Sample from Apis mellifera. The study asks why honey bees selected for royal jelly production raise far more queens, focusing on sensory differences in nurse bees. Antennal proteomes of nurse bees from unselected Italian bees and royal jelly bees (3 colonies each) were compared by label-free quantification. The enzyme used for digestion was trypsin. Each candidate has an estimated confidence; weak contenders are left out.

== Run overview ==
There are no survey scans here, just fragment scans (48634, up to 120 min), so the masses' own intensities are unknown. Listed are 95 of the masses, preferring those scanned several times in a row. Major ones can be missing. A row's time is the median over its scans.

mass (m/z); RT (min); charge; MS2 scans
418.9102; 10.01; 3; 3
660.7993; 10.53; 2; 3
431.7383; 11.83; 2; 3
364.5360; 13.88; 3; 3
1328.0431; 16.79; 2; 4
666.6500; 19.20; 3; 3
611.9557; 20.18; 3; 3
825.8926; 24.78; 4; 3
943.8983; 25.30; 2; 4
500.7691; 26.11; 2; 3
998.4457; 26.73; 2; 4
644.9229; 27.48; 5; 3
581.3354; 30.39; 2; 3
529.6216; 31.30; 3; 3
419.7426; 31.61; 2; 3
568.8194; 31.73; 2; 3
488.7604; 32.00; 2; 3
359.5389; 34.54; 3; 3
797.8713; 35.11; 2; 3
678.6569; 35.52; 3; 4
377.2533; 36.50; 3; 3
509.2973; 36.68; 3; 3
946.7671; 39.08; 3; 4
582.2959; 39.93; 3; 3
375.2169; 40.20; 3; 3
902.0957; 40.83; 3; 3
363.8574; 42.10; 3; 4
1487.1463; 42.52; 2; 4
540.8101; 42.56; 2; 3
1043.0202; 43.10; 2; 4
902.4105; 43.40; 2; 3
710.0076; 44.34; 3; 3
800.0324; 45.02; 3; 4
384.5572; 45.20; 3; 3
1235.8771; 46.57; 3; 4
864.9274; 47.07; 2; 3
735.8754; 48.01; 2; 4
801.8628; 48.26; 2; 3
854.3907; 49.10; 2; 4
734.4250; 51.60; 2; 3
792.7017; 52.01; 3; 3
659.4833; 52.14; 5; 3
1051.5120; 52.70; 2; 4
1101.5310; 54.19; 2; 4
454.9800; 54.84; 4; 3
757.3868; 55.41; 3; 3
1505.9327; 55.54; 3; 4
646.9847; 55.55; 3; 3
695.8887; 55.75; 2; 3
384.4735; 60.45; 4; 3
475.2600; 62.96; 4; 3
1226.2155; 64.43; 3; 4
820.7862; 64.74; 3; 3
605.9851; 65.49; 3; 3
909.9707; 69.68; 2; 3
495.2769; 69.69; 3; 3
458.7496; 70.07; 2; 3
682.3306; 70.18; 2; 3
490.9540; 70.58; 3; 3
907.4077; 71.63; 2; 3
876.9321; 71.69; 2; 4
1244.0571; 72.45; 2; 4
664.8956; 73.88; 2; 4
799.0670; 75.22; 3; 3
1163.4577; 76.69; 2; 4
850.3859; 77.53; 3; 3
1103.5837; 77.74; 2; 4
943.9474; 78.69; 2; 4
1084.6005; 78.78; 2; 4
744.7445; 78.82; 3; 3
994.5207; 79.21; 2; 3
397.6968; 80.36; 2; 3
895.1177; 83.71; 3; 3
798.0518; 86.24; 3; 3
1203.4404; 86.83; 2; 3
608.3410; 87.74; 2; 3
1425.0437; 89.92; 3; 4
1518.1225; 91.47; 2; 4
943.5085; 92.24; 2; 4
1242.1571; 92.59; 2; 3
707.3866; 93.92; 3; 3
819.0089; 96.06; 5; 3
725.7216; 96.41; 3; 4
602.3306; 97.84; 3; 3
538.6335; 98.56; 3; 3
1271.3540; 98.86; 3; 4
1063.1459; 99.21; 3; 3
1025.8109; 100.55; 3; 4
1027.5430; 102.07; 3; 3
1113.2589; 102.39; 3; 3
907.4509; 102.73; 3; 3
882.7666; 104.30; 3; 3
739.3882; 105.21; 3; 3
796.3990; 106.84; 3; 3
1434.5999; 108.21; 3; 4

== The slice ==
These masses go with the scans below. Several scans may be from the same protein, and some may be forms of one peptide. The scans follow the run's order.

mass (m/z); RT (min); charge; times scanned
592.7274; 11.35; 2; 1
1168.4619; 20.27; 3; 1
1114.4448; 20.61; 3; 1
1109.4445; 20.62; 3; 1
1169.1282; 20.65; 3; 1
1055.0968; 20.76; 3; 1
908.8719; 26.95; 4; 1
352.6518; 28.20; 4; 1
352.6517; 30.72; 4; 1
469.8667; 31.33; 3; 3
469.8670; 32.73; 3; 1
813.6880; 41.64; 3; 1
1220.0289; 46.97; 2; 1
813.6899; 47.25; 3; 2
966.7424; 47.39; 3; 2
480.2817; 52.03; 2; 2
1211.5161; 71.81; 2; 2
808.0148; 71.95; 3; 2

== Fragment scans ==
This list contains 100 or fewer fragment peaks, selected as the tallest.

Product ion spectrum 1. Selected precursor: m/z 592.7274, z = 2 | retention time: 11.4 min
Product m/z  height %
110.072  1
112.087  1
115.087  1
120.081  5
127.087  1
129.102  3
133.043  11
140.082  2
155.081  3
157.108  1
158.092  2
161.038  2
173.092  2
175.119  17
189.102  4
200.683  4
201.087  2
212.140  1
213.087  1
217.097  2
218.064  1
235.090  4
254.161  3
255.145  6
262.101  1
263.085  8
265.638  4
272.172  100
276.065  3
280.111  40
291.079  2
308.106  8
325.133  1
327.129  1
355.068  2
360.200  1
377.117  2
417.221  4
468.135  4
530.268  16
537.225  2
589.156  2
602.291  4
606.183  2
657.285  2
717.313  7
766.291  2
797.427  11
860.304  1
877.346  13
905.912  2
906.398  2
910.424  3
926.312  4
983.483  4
Fragment annotation: 175.119 = y1 +R, 272.172 = y2 +P, 602.291 = y5 +TND, 717.313 = y6 +D, 877.346 = y7 +C(cam), 308.106 = b2 +C(cam)F, 468.135 = b3 +C(cam), 157.108 = y1-H2O, 158.092 = y1-NH3, 254.161 = y2-H2O, 255.145 = y2-NH3, 133.043 = a1, 280.111 = a2, 213.087 = internal DP, 276.065 = internal C(cam)D, 327.129 = internal NDP, 112.087 = imm. R-NH3, 120.081 = imm. F
Assignment: C(cam)FC(cam)DTNDPR
Reliability: firm, 99%
Source protein: SPARC (LOC408937, A0A7M7GQ39)

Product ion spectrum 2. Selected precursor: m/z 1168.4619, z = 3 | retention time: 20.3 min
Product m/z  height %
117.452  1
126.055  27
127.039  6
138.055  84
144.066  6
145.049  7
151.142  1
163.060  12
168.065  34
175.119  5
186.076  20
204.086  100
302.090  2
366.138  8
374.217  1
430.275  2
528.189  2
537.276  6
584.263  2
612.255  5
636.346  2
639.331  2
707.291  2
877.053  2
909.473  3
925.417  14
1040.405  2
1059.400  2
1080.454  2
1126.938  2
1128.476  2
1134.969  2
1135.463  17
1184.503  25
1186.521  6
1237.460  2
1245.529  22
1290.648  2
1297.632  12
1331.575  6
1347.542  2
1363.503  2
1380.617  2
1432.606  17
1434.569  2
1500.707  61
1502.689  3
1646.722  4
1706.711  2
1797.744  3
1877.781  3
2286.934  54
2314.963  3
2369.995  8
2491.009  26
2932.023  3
Fragment annotation: 175.119 = y1 +R, 374.217 = y3 +QA, 537.276 = y4 +Y, 636.346 = y5 +V, 925.417 = y7 +C(cam)E, 1184.503 = y10 +GSD, 1331.575 = y11 +F, 1432.606 = y12 +T, 612.255 = b5, 584.263 = a5, 138.055 = HexNAc fragment oxonium, 144.066 = HexNAc fragment oxonium, 168.065 = HexNAc-2H2O oxonium, 186.076 = HexNAc-H2O oxonium, 204.086 = HexNAc oxonium, 366.138 = HexHexNAc oxonium, 528.189 = Hex2HexNAc oxonium, 1245.529 = Y1++, 2286.934 = Y0
Assignment: VC(cam)TNHN(HexNAc2Hex5)ETFGSDC(cam)EVYQAR
Reliability: good, 90%
Source protein: SPARC (LOC408937, A0A7M7GQ39)

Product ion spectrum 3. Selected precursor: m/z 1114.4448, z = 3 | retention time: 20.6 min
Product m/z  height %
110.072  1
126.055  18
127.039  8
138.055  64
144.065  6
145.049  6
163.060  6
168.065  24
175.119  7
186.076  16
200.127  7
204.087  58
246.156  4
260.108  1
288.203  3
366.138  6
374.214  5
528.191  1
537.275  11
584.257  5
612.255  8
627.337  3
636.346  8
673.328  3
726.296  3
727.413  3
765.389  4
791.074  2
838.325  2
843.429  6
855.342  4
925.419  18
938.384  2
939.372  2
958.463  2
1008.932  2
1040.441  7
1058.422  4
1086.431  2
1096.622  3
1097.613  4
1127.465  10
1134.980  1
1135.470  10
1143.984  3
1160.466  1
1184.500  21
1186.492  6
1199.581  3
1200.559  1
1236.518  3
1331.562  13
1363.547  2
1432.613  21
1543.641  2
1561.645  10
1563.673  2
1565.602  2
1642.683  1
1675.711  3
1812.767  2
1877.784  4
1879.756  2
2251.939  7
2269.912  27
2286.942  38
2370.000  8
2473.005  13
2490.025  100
Fragment annotation: 175.119 = y1 +R, 246.156 = y2 +A, 374.214 = y3 +Q, 537.275 = y4 +Y, 636.346 = y5 +V, 765.389 = y6 +E, 925.419 = y7 +C(cam), 1040.441 = y8 +D, 1127.465 = y9 +S, 1184.500 = y10 +G, 1331.562 = y11 +F, 1432.613 = y12 +T, 1561.645 = y13 +E, 1675.711 = y14 +N, 1812.767 = y15 +H, 260.108 = b2 +VC(cam), 612.255 = b5 +TNH, 726.296 = b6 +N, 855.342 = b7 +E, 1160.466 = b10 +TFG, 1543.641 = y13-H2O, 838.325 = b7-NH3, 938.384 = b8-H2O, 939.372 = b8-NH3, 1086.431 = b9-NH3, 584.257 = a5, 138.055 = HexNAc fragment oxonium, 144.065 = HexNAc fragment oxonium, 168.065 = HexNAc-2H2O oxonium, 186.076 = HexNAc-H2O oxonium, 204.087 = HexNAc oxonium, 366.138 = HexHexNAc oxonium, 528.191 = Hex2HexNAc oxonium, 1143.984 = Y0++, 2286.942 = Y0, 2490.025 = Y1, 110.072 = imm. H
Assignment: VC(cam)TNHN(HexNAc2Hex4)ETFGSDC(cam)EVYQAR
Reliability: good, 90%
Source protein: SPARC (LOC408937, A0A7M7GQ39)

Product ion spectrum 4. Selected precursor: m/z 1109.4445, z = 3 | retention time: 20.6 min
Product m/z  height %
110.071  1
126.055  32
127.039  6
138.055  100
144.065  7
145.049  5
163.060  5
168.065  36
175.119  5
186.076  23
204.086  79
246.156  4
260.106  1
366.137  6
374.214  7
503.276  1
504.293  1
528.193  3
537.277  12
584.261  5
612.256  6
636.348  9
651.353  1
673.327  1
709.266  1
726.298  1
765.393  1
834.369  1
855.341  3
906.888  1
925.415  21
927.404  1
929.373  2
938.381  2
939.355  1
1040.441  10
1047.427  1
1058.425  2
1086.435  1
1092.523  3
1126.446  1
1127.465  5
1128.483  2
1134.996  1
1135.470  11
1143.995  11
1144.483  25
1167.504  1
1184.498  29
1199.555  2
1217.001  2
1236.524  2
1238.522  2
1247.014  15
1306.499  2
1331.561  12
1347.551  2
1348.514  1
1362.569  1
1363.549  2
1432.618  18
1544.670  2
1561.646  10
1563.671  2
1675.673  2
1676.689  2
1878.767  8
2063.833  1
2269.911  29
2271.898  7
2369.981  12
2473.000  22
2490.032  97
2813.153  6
Fragment annotation: 175.119 = y1 +R, 246.156 = y2 +A, 374.214 = y3 +Q, 537.277 = y4 +Y, 636.348 = y5 +V, 765.393 = y6 +E, 925.415 = y7 +C(cam), 1040.441 = y8 +D, 1127.465 = y9 +S, 1184.498 = y10 +G, 1331.561 = y11 +F, 1432.618 = y12 +T, 1561.646 = y13 +E, 1675.673 = y14 +N, 906.888 = y15++ +H, 260.106 = b2 +VC(cam), 612.256 = b5 +TNH, 726.298 = b6 +N, 855.341 = b7 +E, 709.266 = b6-NH3, 938.381 = b8-H2O, 939.355 = b8-NH3, 1086.435 = b9-NH3, 584.261 = a5, 138.055 = HexNAc fragment oxonium, 144.065 = HexNAc fragment oxonium, 168.065 = HexNAc-2H2O oxonium, 186.076 = HexNAc-H2O oxonium, 204.086 = HexNAc oxonium, 366.137 = HexHexNAc oxonium, 528.193 = Hex2HexNAc oxonium, 1143.995 = Y0++, 2490.032 = Y1, 110.071 = imm. H, 1676.689 = y14 isotope
Assignment: VC(cam)TNHNETFGSDC(cam)EVYQAR plus an N-glycan near 1038 Da; its composition is open, taking the precursor as the M+1 isotope peak
Reliability: good, 90%
Source protein: SPARC (LOC408937, A0A7M7GQ39)

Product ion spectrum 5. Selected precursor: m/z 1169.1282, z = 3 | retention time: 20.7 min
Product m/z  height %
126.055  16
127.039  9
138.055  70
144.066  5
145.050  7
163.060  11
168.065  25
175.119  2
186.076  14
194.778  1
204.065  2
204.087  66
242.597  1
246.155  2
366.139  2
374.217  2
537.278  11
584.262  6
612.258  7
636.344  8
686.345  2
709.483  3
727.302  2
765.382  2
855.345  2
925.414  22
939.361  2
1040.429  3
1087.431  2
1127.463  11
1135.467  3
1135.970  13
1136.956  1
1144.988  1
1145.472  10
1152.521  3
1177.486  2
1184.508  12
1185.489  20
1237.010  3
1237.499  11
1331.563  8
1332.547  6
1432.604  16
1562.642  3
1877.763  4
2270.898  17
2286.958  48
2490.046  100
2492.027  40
Fragment annotation: 175.119 = y1 +R, 246.155 = y2 +A, 374.217 = y3 +Q, 537.278 = y4 +Y, 636.344 = y5 +V, 765.382 = y6 +E, 925.414 = y7 +C(cam), 1040.429 = y8 +D, 1127.463 = y9 +S, 1184.508 = y10 +G, 1331.563 = y11 +F, 1432.604 = y12 +T, 612.258 = b5, 855.345 = b7 +NE, 939.361 = b8-NH3, 584.262 = a5, 138.055 = HexNAc fragment oxonium, 144.066 = HexNAc fragment oxonium, 168.065 = HexNAc-2H2O oxonium, 186.076 = HexNAc-H2O oxonium, 204.087 = HexNAc oxonium, 366.139 = HexHexNAc oxonium, 2286.958 = Y0, 2490.046 = Y1
Assignment: VC(cam)TNHN(HexNAc2Hex5)ETFGSDC(cam)EVYQAR at M+2
Reliability: good, 90%
Source protein: SPARC (LOC408937, A0A7M7GQ39)

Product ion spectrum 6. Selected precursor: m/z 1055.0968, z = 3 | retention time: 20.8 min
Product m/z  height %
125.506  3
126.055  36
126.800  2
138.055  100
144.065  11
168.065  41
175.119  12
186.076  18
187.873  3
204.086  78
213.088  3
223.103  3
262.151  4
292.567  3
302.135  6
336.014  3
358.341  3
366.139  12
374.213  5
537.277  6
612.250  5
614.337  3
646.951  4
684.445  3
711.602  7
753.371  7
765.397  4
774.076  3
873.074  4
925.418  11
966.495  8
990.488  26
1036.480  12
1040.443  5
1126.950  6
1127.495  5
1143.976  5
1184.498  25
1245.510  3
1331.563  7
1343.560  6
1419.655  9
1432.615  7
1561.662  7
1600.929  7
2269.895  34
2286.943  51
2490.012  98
Fragment annotation: 175.119 = y1 +R, 374.213 = y3 +QA, 537.277 = y4 +Y, 765.397 = y6 +EV, 925.418 = y7 +C(cam), 1040.443 = y8 +D, 1184.498 = y10 +GS, 1331.563 = y11 +F, 1432.615 = y12 +T, 1561.662 = y13 +E, 612.250 = b5, 138.055 = HexNAc fragment oxonium, 144.065 = HexNAc fragment oxonium, 168.065 = HexNAc-2H2O oxonium, 186.076 = HexNAc-H2O oxonium, 204.086 = HexNAc oxonium, 366.139 = HexHexNAc oxonium, 1143.976 = Y0++, 1245.510 = Y1++, 2286.943 = Y0, 2490.012 = Y1
Assignment: VC(cam)TNHNETFGSDC(cam)EVYQAR with an N-glycan of about 876 Da, composition not settled
Reliability: good, 90%
Source protein: SPARC (LOC408937, A0A7M7GQ39)

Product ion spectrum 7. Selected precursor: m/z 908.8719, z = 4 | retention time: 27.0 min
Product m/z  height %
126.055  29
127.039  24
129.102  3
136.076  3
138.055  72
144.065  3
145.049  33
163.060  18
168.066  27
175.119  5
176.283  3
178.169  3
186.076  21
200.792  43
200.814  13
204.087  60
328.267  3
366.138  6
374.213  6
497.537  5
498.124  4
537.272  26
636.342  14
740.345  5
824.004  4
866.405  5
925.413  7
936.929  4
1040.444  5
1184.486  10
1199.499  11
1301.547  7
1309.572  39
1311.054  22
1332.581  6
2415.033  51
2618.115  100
Fragment annotation: 175.119 = y1 +R, 374.213 = y3 +QA, 537.272 = y4 +Y, 636.342 = y5 +V, 925.413 = y7 +C(cam)E, 1040.444 = y8 +D, 1184.486 = y10 +GS, 740.345 = b6, 138.055 = HexNAc fragment oxonium, 144.065 = HexNAc fragment oxonium, 168.066 = HexNAc-2H2O oxonium, 186.076 = HexNAc-H2O oxonium, 204.087 = HexNAc oxonium, 366.138 = HexHexNAc oxonium, 1309.572 = Y1++, 2415.033 = Y0, 2618.115 = Y1, 136.076 = imm. Y
Assignment: KVC(cam)TNHN(HexNAc2Hex5)ETFGSDC(cam)EVYQAR at M+1
Reliability: good, 90%
Source protein: SPARC (LOC408937, A0A7M7GQ39)

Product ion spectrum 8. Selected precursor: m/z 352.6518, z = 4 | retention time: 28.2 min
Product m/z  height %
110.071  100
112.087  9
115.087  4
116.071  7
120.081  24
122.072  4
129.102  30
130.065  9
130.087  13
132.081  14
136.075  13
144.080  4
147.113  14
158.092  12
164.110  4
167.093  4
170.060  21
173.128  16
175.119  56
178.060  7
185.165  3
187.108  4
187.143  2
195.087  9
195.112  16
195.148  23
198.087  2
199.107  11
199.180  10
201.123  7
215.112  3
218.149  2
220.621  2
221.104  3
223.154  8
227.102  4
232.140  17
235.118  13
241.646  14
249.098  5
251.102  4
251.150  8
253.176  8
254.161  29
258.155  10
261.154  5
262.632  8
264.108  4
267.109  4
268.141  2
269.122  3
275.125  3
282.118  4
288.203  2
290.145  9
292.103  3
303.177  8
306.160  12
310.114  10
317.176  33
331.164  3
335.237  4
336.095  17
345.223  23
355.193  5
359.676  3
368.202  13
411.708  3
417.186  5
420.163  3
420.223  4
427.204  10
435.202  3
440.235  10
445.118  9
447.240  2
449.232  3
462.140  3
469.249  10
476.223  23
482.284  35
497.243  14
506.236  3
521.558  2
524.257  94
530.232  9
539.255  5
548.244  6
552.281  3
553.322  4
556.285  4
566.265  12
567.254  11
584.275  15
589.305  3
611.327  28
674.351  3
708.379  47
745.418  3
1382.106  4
Fragment annotation: 175.119 = y1 +R, 290.145 = y2 +D, 427.204 = y3 +H, 524.257 = y4 +P, 262.632 = y4++, 331.164 = y5++ +H, 359.676 = y6++ +G, 417.186 = y7++ +D, 462.140 = b3 +WC(cam)D, 158.092 = y1-NH3, 310.114 = internal DGH, 110.071 = imm. H, 112.087 = imm. R-NH3
Assignment: WC(cam)DLDGHPHDR
Reliability: firm, 99%
Source protein: SPARC (LOC408937, A0A7M7GQ39)

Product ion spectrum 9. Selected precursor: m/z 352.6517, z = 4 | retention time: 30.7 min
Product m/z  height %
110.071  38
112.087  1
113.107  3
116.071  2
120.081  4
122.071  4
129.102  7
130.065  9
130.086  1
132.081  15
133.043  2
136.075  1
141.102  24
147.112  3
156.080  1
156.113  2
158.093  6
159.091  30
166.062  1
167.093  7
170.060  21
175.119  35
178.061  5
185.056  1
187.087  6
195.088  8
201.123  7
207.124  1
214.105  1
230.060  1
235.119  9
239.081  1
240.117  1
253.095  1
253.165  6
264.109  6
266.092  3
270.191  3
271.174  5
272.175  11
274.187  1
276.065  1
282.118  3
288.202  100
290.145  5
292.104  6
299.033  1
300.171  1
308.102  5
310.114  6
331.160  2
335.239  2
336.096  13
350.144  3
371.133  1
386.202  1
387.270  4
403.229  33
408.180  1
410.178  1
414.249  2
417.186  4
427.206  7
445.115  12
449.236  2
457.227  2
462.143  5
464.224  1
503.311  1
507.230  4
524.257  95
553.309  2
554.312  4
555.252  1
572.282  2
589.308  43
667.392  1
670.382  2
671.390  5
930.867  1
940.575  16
The same precursor as scan 8, but 3 min later. Recurring here: scan 8's b3, y1, y2, y3, y4, y5++ and y7++.
Fragment annotation: 175.119 = y1 +R, 290.145 = y2 +D, 427.206 = y3 +H, 214.105 = y3++, 524.257 = y4 +P, 331.160 = y5++ +H, 240.117 = y6+++ +G, 417.186 = y7++ +D, 462.143 = b3 +WC(cam)D, 158.093 = y1-NH3, 410.178 = y3-NH3, 507.230 = y4-NH3, 408.180 = y7-H2O++, 310.114 = internal DGH, 350.144 = internal PHD, 110.071 = imm. H, 112.087 = imm. R-NH3, 133.043 = imm. C(cam), 159.091 = imm. W
Assignment: WC(cam)DLDGHPHDR
Reliability: firm, 99%
Source protein: SPARC (LOC408937, A0A7M7GQ39)

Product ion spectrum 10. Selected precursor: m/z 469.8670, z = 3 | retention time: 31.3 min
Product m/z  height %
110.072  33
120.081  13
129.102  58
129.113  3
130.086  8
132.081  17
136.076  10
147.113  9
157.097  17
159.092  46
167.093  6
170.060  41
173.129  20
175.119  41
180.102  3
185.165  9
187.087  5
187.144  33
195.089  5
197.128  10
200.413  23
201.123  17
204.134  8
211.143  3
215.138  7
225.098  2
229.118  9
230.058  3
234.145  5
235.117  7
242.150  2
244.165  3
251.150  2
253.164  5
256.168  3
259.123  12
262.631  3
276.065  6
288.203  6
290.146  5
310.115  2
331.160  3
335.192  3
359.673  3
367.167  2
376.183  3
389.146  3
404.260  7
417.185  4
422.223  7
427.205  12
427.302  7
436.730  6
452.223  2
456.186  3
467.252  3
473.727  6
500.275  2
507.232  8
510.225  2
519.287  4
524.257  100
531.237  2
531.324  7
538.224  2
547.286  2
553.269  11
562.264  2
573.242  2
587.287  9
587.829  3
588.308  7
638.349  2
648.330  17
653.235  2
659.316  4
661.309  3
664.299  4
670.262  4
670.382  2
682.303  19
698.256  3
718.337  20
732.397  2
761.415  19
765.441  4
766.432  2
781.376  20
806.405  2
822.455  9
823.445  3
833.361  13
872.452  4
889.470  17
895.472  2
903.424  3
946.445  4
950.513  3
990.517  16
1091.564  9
The same neutral mass as scan 8, in a different charge state, but 3 min later. Shared peaks include that scan's y1, y2, y3, y4, y4++, y5++, y6++ and y7++.
Fragment annotation: 175.119 = y1 +R, 290.146 = y2 +D, 427.205 = y3 +H, 524.257 = y4 +P, 262.631 = y4++, 661.309 = y5 +H, 331.160 = y5++, 718.337 = y6 +G, 359.673 = y6++, 833.361 = y7 +D, 417.185 = y7++, 946.445 = y8 +L, 473.727 = y8++, 531.237 = y9++ +D, 507.232 = y4-NH3, 310.115 = internal DGH, 389.146 = internal C(cam)DL, 110.072 = imm. H, 129.113 = imm. R, 159.092 = imm. W
Assignment: WC(cam)DLDGHPHDR
Reliability: firm, 99%
Source protein: SPARC (LOC408937, A0A7M7GQ39)
Likely co-fragmented peptide: ISLTTQLEDTKR [z=3] - 201.123 = b2, 404.260 = y3, 519.287 = y4, 648.330 = y5, 761.415 = y6, 889.470 = y7, 990.517 = y8, 1091.564 = y9

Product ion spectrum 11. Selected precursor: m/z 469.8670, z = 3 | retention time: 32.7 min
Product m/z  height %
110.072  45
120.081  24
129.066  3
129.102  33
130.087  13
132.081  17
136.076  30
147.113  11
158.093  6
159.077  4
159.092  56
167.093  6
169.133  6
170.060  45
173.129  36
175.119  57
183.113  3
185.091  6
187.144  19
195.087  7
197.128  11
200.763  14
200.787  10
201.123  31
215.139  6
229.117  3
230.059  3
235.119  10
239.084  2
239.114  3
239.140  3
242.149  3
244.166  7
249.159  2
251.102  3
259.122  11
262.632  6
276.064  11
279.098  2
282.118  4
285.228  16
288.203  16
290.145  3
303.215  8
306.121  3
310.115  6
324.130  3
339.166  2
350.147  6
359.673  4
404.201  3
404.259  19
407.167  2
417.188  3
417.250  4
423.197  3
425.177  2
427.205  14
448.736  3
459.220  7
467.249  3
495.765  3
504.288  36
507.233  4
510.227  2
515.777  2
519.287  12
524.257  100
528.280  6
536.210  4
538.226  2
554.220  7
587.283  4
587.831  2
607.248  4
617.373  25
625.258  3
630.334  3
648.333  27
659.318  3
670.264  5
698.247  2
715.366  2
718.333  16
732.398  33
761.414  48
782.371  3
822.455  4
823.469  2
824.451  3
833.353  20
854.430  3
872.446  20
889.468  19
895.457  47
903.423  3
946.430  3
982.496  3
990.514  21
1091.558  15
The same precursor as scan 10. Recurring here: that scan's y1, y2, y3, y4, y4++, y6, y6++ and y7++.
Fragment annotation: 175.119 = y1 +R, 290.145 = y2 +D, 427.205 = y3 +H, 524.257 = y4 +P, 262.632 = y4++, 718.333 = y6 +GH, 359.673 = y6++, 417.188 = y7++ +D, 158.093 = y1-NH3, 507.233 = y4-NH3, 310.115 = internal DGH, 350.147 = internal PHD, 407.167 = internal DGHP, 423.197 = internal LDGH, 110.072 = imm. H, 159.092 = imm. W
Assignment: WC(cam)DLDGHPHDR
Reliability: firm, 99%
Source protein: SPARC (LOC408937, A0A7M7GQ39)
Likely co-fragmented peptide: GEHTEAEGGIYDISNKR [z=4] - 303.215 = y2, 324.130 = b3, 425.177 = b4, 504.288 = y4, 554.220 = b5, 617.373 = y5, 625.258 = b6, 732.398 = y6, 895.457 = y7

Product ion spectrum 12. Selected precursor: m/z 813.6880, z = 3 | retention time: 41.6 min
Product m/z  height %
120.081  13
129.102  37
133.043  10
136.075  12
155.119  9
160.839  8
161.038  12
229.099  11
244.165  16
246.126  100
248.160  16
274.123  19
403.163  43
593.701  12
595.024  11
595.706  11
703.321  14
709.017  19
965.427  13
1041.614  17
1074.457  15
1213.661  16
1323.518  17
Fragment annotation: 248.160 = y2 +TK, 965.427 = y8, 274.123 = b2 +C(cam)L, 403.163 = b3 +E, 129.102 = y1-H2O, 1074.457 = y18-H2O++, 133.043 = a1, 246.126 = a2
Assignment: C(cam)LELNEEDLDDKC(cam)DELAETK
Reliability: tentative, 60%
Source protein: SPARC (LOC408937, A0A7M7GQ39), if the peptide is right

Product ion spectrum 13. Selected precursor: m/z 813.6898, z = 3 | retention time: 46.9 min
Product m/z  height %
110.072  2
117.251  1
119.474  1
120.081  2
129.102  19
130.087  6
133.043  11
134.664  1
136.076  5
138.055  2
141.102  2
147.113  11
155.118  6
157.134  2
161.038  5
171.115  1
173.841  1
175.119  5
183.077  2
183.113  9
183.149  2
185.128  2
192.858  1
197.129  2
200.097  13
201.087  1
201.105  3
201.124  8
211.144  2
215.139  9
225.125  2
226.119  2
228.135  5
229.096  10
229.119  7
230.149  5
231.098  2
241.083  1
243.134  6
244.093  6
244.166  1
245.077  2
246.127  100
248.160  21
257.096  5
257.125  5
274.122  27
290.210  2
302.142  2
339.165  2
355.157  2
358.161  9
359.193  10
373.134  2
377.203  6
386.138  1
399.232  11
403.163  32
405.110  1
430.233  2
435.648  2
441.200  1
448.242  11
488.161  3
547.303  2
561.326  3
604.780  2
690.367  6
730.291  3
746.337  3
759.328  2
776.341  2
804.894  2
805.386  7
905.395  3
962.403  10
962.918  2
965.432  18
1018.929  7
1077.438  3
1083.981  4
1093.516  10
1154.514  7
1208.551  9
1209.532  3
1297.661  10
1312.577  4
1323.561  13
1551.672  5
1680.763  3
Fragment annotation: 147.113 = y1 +K, 248.160 = y2 +T, 377.203 = y3 +E, 448.242 = y4 +A, 561.326 = y5 +L, 690.367 = y6 +E, 805.386 = y7 +D, 965.432 = y8 +C(cam), 1093.516 = y9 +K, 1208.551 = y10 +D, 604.780 = y10++, 1323.561 = y11 +D, 1551.672 = y13 +DL, 776.341 = y13++, 905.395 = y15++ +EE, 962.403 = y16++ +N, 274.122 = b2 +C(cam)L, 403.163 = b3 +E, 759.328 = b6 +LNE, 129.102 = y1-H2O, 130.087 = y1-NH3, 230.149 = y2-H2O, 359.193 = y3-H2O, 430.233 = y4-H2O, 133.043 = a1, 246.127 = a2, 157.134 = internal LA-CO, 183.077 = internal AE-H2O, 185.128 = internal LA, 201.087 = internal AE, 201.124 = internal DL-CO, 215.139 = internal LE-CO, 225.125 = internal LE-H2O, 228.135 = internal LN, 229.119 = internal DL, 231.098 = internal ET, 243.134 = internal LE, 244.093 = internal NE, 245.077 = internal ED, 358.161 = internal EDL, 373.134 = internal NEE, 405.110 = internal C(cam)DE, 488.161 = internal NEED
Assignment: C(cam)LELNEEDLDDKC(cam)DELAETK
Reliability: firm, 99%
Source protein: SPARC (LOC408937, A0A7M7GQ39)

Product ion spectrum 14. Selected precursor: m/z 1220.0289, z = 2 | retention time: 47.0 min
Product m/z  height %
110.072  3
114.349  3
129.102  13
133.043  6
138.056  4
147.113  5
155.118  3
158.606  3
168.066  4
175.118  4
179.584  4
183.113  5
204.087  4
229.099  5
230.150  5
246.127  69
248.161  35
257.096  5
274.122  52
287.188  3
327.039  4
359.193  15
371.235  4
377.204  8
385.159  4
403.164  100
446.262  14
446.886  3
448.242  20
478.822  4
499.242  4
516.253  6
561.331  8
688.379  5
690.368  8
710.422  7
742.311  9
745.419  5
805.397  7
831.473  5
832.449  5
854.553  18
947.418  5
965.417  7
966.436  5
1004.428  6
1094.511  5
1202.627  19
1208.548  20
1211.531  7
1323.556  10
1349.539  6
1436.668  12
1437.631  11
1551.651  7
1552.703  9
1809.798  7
The same neutral mass as scan 13, in a different charge state and at about the same time. The peaks in common include scan 13's y3, y4, y5, y6, y7, y8, y10 and y11.
Fragment annotation: 147.113 = y1 +K, 248.161 = y2 +T, 377.204 = y3 +E, 448.242 = y4 +A, 561.331 = y5 +L, 690.368 = y6 +E, 805.397 = y7 +D, 965.417 = y8 +C(cam), 1208.548 = y10 +DK, 1323.556 = y11 +D, 1436.668 = y12 +L, 1809.798 = y15 +EED, 274.122 = b2 +C(cam)L, 403.164 = b3 +E, 516.253 = b4 +L, 129.102 = y1-H2O, 230.150 = y2-H2O, 359.193 = y3-H2O, 947.418 = y8-H2O, 385.159 = b3-H2O, 742.311 = b6-NH3, 133.043 = a1, 246.127 = a2, 1211.531 = parent-NH3++
Assignment: C(cam)LELNEEDLDDKC(cam)DELAETK
Reliability: firm, 99%
Source protein: SPARC (LOC408937, A0A7M7GQ39)

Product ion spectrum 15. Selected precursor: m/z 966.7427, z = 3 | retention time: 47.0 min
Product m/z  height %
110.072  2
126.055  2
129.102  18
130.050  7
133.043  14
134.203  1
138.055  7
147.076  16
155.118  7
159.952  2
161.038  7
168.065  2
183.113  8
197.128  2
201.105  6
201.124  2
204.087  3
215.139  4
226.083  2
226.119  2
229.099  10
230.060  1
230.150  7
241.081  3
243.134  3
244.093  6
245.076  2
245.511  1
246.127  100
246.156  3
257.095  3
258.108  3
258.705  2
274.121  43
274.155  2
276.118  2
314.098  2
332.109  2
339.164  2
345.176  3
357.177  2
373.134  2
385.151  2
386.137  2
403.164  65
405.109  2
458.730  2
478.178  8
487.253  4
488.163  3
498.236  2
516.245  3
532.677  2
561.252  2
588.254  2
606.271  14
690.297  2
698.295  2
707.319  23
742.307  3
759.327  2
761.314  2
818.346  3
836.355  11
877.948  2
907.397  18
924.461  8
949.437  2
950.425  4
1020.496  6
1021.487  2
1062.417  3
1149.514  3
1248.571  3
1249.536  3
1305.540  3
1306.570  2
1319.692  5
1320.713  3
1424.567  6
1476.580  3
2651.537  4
Compared with scan 13, this peptide measures about 459.16 Da heavier. Recurring here: scan 13's b2, b3 and b6. Shifted by that mass: that scan's y1 to 606.271 (y5 here), y2 to 707.319 (y6 here), y3 to 836.355 (y7 here), y4 to 907.397 (y8 here), y5 to 1020.496 (y9 here).
Fragment annotation: 147.076 = y1 +Q, 276.118 = y2 +E, 478.178 = y4 +N(deam)S, 606.271 = y5 +K, 707.319 = y6 +T, 836.355 = y7 +E, 907.397 = y8 +A, 1020.496 = y9 +L, 1149.514 = y10 +E, 1424.567 = y12 +C(cam)D, 274.121 = b2 +C(cam)L, 403.164 = b3 +E, 516.245 = b4 +L, 759.327 = b6 +NE, 130.050 = y1-NH3, 258.108 = y2-H2O, 588.254 = y5-H2O, 690.297 = y6-NH3, 818.346 = y7-H2O, 385.151 = b3-H2O, 498.236 = b4-H2O, 742.307 = b6-NH3, 133.043 = a1, 246.127 = a2, 215.139 = internal LE-CO, 226.083 = internal NE-H2O, 230.150 = internal TK, 243.134 = internal LE, 244.093 = internal NE, 245.076 = internal ED, 314.098 = internal N(deam)SE-H2O, 332.109 = internal N(deam)SE, 339.164 = internal ELN-H2O, 345.176 = internal TKN(deam), 357.177 = internal ELN, 373.134 = internal NEE, 405.109 = internal C(cam)DE, 488.163 = internal NEED
Assignment: C(cam)LELNEEDLDDKC(cam)DELAETKN(deam)SEQ
Reliability: good, 95%
Source protein: SPARC (LOC408937, A0A7M7GQ39)

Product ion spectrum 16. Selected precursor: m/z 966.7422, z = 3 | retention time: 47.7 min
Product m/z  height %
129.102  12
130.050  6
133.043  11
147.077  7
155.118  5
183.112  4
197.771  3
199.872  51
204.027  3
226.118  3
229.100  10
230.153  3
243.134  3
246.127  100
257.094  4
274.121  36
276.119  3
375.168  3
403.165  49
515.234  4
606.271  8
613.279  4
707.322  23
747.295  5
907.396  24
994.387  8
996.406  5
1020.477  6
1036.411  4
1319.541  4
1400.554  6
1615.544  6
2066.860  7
The same precursor as scan 15. The peaks in common include that scan's b2, b3, y1, y2, y5, y6, y8 and y9.
Fragment annotation: 147.077 = y1 +Q, 276.119 = y2 +E, 606.271 = y5 +KN(deam)S, 707.322 = y6 +T, 907.396 = y8 +AE, 1020.477 = y9 +L, 274.121 = b2 +C(cam)L, 403.165 = b3 +E, 996.406 = b16++, 130.050 = y1-NH3, 133.043 = a1, 246.127 = a2, 375.168 = a3, 243.134 = internal LE
Assignment: C(cam)LELNEEDLDDKC(cam)DELAETKN(deam)SEQ
Reliability: good, 85%
Source protein: SPARC (LOC408937, A0A7M7GQ39)

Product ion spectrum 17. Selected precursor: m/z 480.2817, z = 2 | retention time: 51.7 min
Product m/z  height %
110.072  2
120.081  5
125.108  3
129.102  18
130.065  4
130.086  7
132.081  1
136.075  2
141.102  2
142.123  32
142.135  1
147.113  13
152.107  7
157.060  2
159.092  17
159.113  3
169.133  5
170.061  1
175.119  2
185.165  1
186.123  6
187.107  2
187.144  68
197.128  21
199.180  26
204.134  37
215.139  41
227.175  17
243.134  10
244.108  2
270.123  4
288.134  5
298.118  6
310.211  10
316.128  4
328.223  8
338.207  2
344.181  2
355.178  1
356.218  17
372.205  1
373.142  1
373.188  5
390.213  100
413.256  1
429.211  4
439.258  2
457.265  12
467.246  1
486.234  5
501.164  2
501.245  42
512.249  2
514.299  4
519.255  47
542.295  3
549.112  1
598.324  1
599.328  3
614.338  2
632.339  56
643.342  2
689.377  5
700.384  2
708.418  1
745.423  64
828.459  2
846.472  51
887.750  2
Fragment annotation: 147.113 = y1 +K, 204.134 = y2 +G, 390.213 = y3 +W, 519.255 = y4 +E, 632.339 = y5 +I, 745.423 = y6 +L, 846.472 = y7 +T, 215.139 = b2 +IT, 328.223 = b3 +L, 129.102 = y1-H2O, 130.086 = y1-NH3, 186.123 = y2-H2O, 187.107 = y2-NH3, 372.205 = y3-H2O, 373.188 = y3-NH3, 501.245 = y4-H2O, 828.459 = y7-H2O, 197.128 = b2-H2O, 310.211 = b3-H2O, 187.144 = a2, 199.180 = internal LI-CO, 227.175 = internal LI, 243.134 = internal IE, 244.108 = internal WG, 288.134 = internal EW-CO, 298.118 = internal EW-H2O, 316.128 = internal EW, 338.207 = internal LIE-H2O, 356.218 = internal LIE, 429.211 = internal IEW, 457.265 = internal TLIE, 486.234 = internal IEWG, 542.295 = internal LIEW, 159.092 = imm. W
Assignment: ITLIEWGK
Reliability: firm, 99%
Source protein: SPARC (LOC408937, A0A7M7GQ39)

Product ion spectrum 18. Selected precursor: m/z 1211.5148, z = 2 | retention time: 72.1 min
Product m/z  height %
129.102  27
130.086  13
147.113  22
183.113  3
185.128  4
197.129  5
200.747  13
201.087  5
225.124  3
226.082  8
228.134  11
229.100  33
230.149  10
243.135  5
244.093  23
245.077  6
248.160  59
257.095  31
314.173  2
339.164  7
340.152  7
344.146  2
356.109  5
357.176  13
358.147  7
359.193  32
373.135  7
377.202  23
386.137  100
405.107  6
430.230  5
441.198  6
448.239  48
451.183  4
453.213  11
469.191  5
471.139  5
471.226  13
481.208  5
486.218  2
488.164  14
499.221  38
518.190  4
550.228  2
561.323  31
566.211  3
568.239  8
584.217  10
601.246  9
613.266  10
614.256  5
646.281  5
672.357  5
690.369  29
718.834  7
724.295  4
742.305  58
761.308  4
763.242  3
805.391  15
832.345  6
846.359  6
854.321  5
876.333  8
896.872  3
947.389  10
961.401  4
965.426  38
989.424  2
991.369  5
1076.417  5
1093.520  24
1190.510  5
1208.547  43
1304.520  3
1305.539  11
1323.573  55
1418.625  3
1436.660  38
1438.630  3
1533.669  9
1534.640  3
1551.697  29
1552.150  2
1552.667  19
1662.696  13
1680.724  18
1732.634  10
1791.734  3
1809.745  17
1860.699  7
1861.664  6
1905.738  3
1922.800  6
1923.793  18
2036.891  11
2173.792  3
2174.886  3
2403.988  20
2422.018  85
Compared with scan 14, the neutral mass is about 17.03 Da lighter. Shared peaks include that scan's y4, y5, y6, y7, y8, y10, y11 and y12. Moved by the same mass: that scan's b2 to 257.095, b3 to 386.137, b4 to 499.221.
Fragment annotation: 147.113 = y1 +K, 248.160 = y2 +T, 377.202 = y3 +E, 448.239 = y4 +A, 561.323 = y5 +L, 690.369 = y6 +E, 805.391 = y7 +D, 965.426 = y8 +C(cam), 1093.520 = y9 +K, 1208.547 = y10 +D, 1323.573 = y11 +D, 1436.660 = y12 +L, 718.834 = y12++, 1551.697 = y13 +D, 1680.724 = y14 +E, 1923.793 = y16 +NE, 2036.891 = y17 +L, 257.095 = b2 +C(pyrocam)L, 386.137 = b3 +E, 499.221 = b4 +L, 613.266 = b5 +N, 742.305 = b6 +E, 2174.886 = b18, 129.102 = y1-H2O, 130.086 = y1-NH3, 230.149 = y2-H2O, 359.193 = y3-H2O, 430.230 = y4-H2O, 672.357 = y6-H2O, 1533.669 = y13-H2O, 1534.640 = y13-NH3, 832.345 = y14-NH3++, 896.872 = y15-NH3++, 481.208 = b4-H2O, 724.295 = b6-H2O, 854.321 = b7-NH3, 229.100 = a2, 358.147 = a3, 471.226 = a4, 2422.018 = parent, 185.128 = internal LA, 201.087 = internal AE, 225.124 = internal LE-H2O, 226.082 = internal NE-H2O, 228.134 = internal LN, 243.135 = internal LE, 244.093 = internal NE, 245.077 = internal ED, 314.173 = internal ELA, 339.164 = internal ELN-H2O, 344.146 = internal DLD, 357.176 = internal ELN, 373.135 = internal NEE, 405.107 = internal C(cam)DE, 486.218 = internal ELNE, 488.164 = internal NEED, 518.190 = internal C(cam)DEL
Assignment: C(pyrocam)LELNEEDLDDKC(cam)DELAETK
Reliability: fair, 75%
Source protein: SPARC (LOC408937, A0A7M7GQ39), if the peptide is right

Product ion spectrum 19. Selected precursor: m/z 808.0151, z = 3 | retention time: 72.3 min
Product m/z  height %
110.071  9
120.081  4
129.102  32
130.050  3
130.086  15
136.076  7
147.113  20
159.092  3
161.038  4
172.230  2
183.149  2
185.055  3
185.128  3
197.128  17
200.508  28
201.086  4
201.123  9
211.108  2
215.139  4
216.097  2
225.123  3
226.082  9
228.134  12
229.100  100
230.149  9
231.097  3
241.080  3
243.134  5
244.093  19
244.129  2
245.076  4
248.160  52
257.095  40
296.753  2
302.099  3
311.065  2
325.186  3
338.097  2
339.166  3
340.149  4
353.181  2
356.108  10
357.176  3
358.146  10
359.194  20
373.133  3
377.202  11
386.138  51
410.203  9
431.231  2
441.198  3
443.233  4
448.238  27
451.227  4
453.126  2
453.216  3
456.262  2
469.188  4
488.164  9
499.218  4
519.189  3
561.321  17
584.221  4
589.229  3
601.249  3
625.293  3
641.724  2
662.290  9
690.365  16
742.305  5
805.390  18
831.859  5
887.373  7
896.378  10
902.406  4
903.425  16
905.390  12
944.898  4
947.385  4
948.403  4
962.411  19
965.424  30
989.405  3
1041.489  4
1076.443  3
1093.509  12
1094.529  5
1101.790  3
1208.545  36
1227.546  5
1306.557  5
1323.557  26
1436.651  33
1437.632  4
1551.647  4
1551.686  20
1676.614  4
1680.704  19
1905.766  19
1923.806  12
Relative to scan 14, this peptide measures about 17.02 Da lighter. Shared peaks include scan 14's y4, y5, y6, y7, y8, y10, y11 and y12. Shifted by that mass: that scan's b2 to 257.095, b3 to 386.138.
Fragment annotation: 147.113 = y1 +K, 248.160 = y2 +T, 377.202 = y3 +E, 448.238 = y4 +A, 561.321 = y5 +L, 690.365 = y6 +E, 805.390 = y7 +D, 965.424 = y8 +C(cam), 1093.509 = y9 +K, 1208.545 = y10 +D, 1323.557 = y11 +D, 662.290 = y11++, 1436.651 = y12 +L, 1551.686 = y13 +D, 1680.704 = y14 +E, 905.390 = y15++ +E, 1923.806 = y16 +N, 962.411 = y16++, 257.095 = b2 +C(pyrocam)L, 386.138 = b3 +E, 499.218 = b4 +L, 742.305 = b6 +NE, 129.102 = y1-H2O, 130.086 = y1-NH3, 230.149 = y2-H2O, 359.194 = y3-H2O, 948.403 = y8-NH3, 1306.557 = y11-NH3, 831.859 = y14-H2O++, 896.378 = y15-H2O++, 229.100 = a2, 358.146 = a3, 185.128 = internal LA, 201.086 = internal AE, 215.139 = internal LE-CO, 216.097 = internal NE-CO, 225.123 = internal LE-H2O, 226.082 = internal NE-H2O, 228.134 = internal LN, 231.097 = internal ET, 243.134 = internal LE, 244.093 = internal NE, 244.129 = internal DK, 245.076 = internal ED, 339.166 = internal ELN-H2O, 357.176 = internal ELN, 373.133 = internal NEE, 488.164 = internal NEED, 519.189 = internal DDKC(cam)
Assignment: C(pyrocam)LELNEEDLDDKC(cam)DELAETK
Reliability: fair, 75%
Source protein: SPARC (LOC408937, A0A7M7GQ39), if the peptide is right

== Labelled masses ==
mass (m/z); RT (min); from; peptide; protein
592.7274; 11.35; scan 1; C(cam)FC(cam)DTNDPR; SPARC (A0A7M7GQ39)
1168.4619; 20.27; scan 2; VC(cam)TNHN(HexNAc2Hex5)ETFGSDC(cam)EVYQAR; SPARC (A0A7M7GQ39)
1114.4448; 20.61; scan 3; VC(cam)TNHN(HexNAc2Hex4)ETFGSDC(cam)EVYQAR; SPARC (A0A7M7GQ39)
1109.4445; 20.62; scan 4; VC(cam)TNHNETFGSDC(cam)EVYQAR carrying about 1038 Da of N-glycan of unsettled composition, taking the precursor as the M+1 isotope peak; SPARC (A0A7M7GQ39)
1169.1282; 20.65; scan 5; VC(cam)TNHN(HexNAc2Hex5)ETFGSDC(cam)EVYQAR at M+2; SPARC (A0A7M7GQ39)
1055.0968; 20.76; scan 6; VC(cam)TNHNETFGSDC(cam)EVYQAR plus an N-glycan near 876 Da; its composition is open; SPARC (A0A7M7GQ39)
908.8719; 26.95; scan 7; KVC(cam)TNHN(HexNAc2Hex5)ETFGSDC(cam)EVYQAR at M+1; SPARC (A0A7M7GQ39)
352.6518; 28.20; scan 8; WC(cam)DLDGHPHDR; SPARC (A0A7M7GQ39)
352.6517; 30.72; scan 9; WC(cam)DLDGHPHDR; SPARC (A0A7M7GQ39)
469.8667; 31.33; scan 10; WC(cam)DLDGHPHDR; SPARC (A0A7M7GQ39)
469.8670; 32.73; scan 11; WC(cam)DLDGHPHDR; SPARC (A0A7M7GQ39)
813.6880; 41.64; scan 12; C(cam)LELNEEDLDDKC(cam)DELAETK (uncertain); SPARC (A0A7M7GQ39), if the peptide is right
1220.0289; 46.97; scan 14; C(cam)LELNEEDLDDKC(cam)DELAETK; SPARC (A0A7M7GQ39)
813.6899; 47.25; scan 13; C(cam)LELNEEDLDDKC(cam)DELAETK; SPARC (A0A7M7GQ39)
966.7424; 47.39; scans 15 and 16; C(cam)LELNEEDLDDKC(cam)DELAETKN(deam)SEQ; SPARC (A0A7M7GQ39)
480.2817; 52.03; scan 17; ITLIEWGK; SPARC (A0A7M7GQ39)
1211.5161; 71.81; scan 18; C(pyrocam)LELNEEDLDDKC(cam)DELAETK (uncertain); SPARC (A0A7M7GQ39), if the peptide is right
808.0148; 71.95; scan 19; C(pyrocam)LELNEEDLDDKC(cam)DELAETK (uncertain); SPARC (A0A7M7GQ39), if the peptide is right

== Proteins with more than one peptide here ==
- Scans 1, 2, 3, 4, 5, 6, 7, 8, 9, 10, 11, 13, 14, 15, 16 and 17: 7 peptides of SPARC (LOC408937, A0A7M7GQ39). These scans cover residues 120-148, 227-237 and 273-304 of its 304 residues. Scans 12, 18 and 19 may belong here too.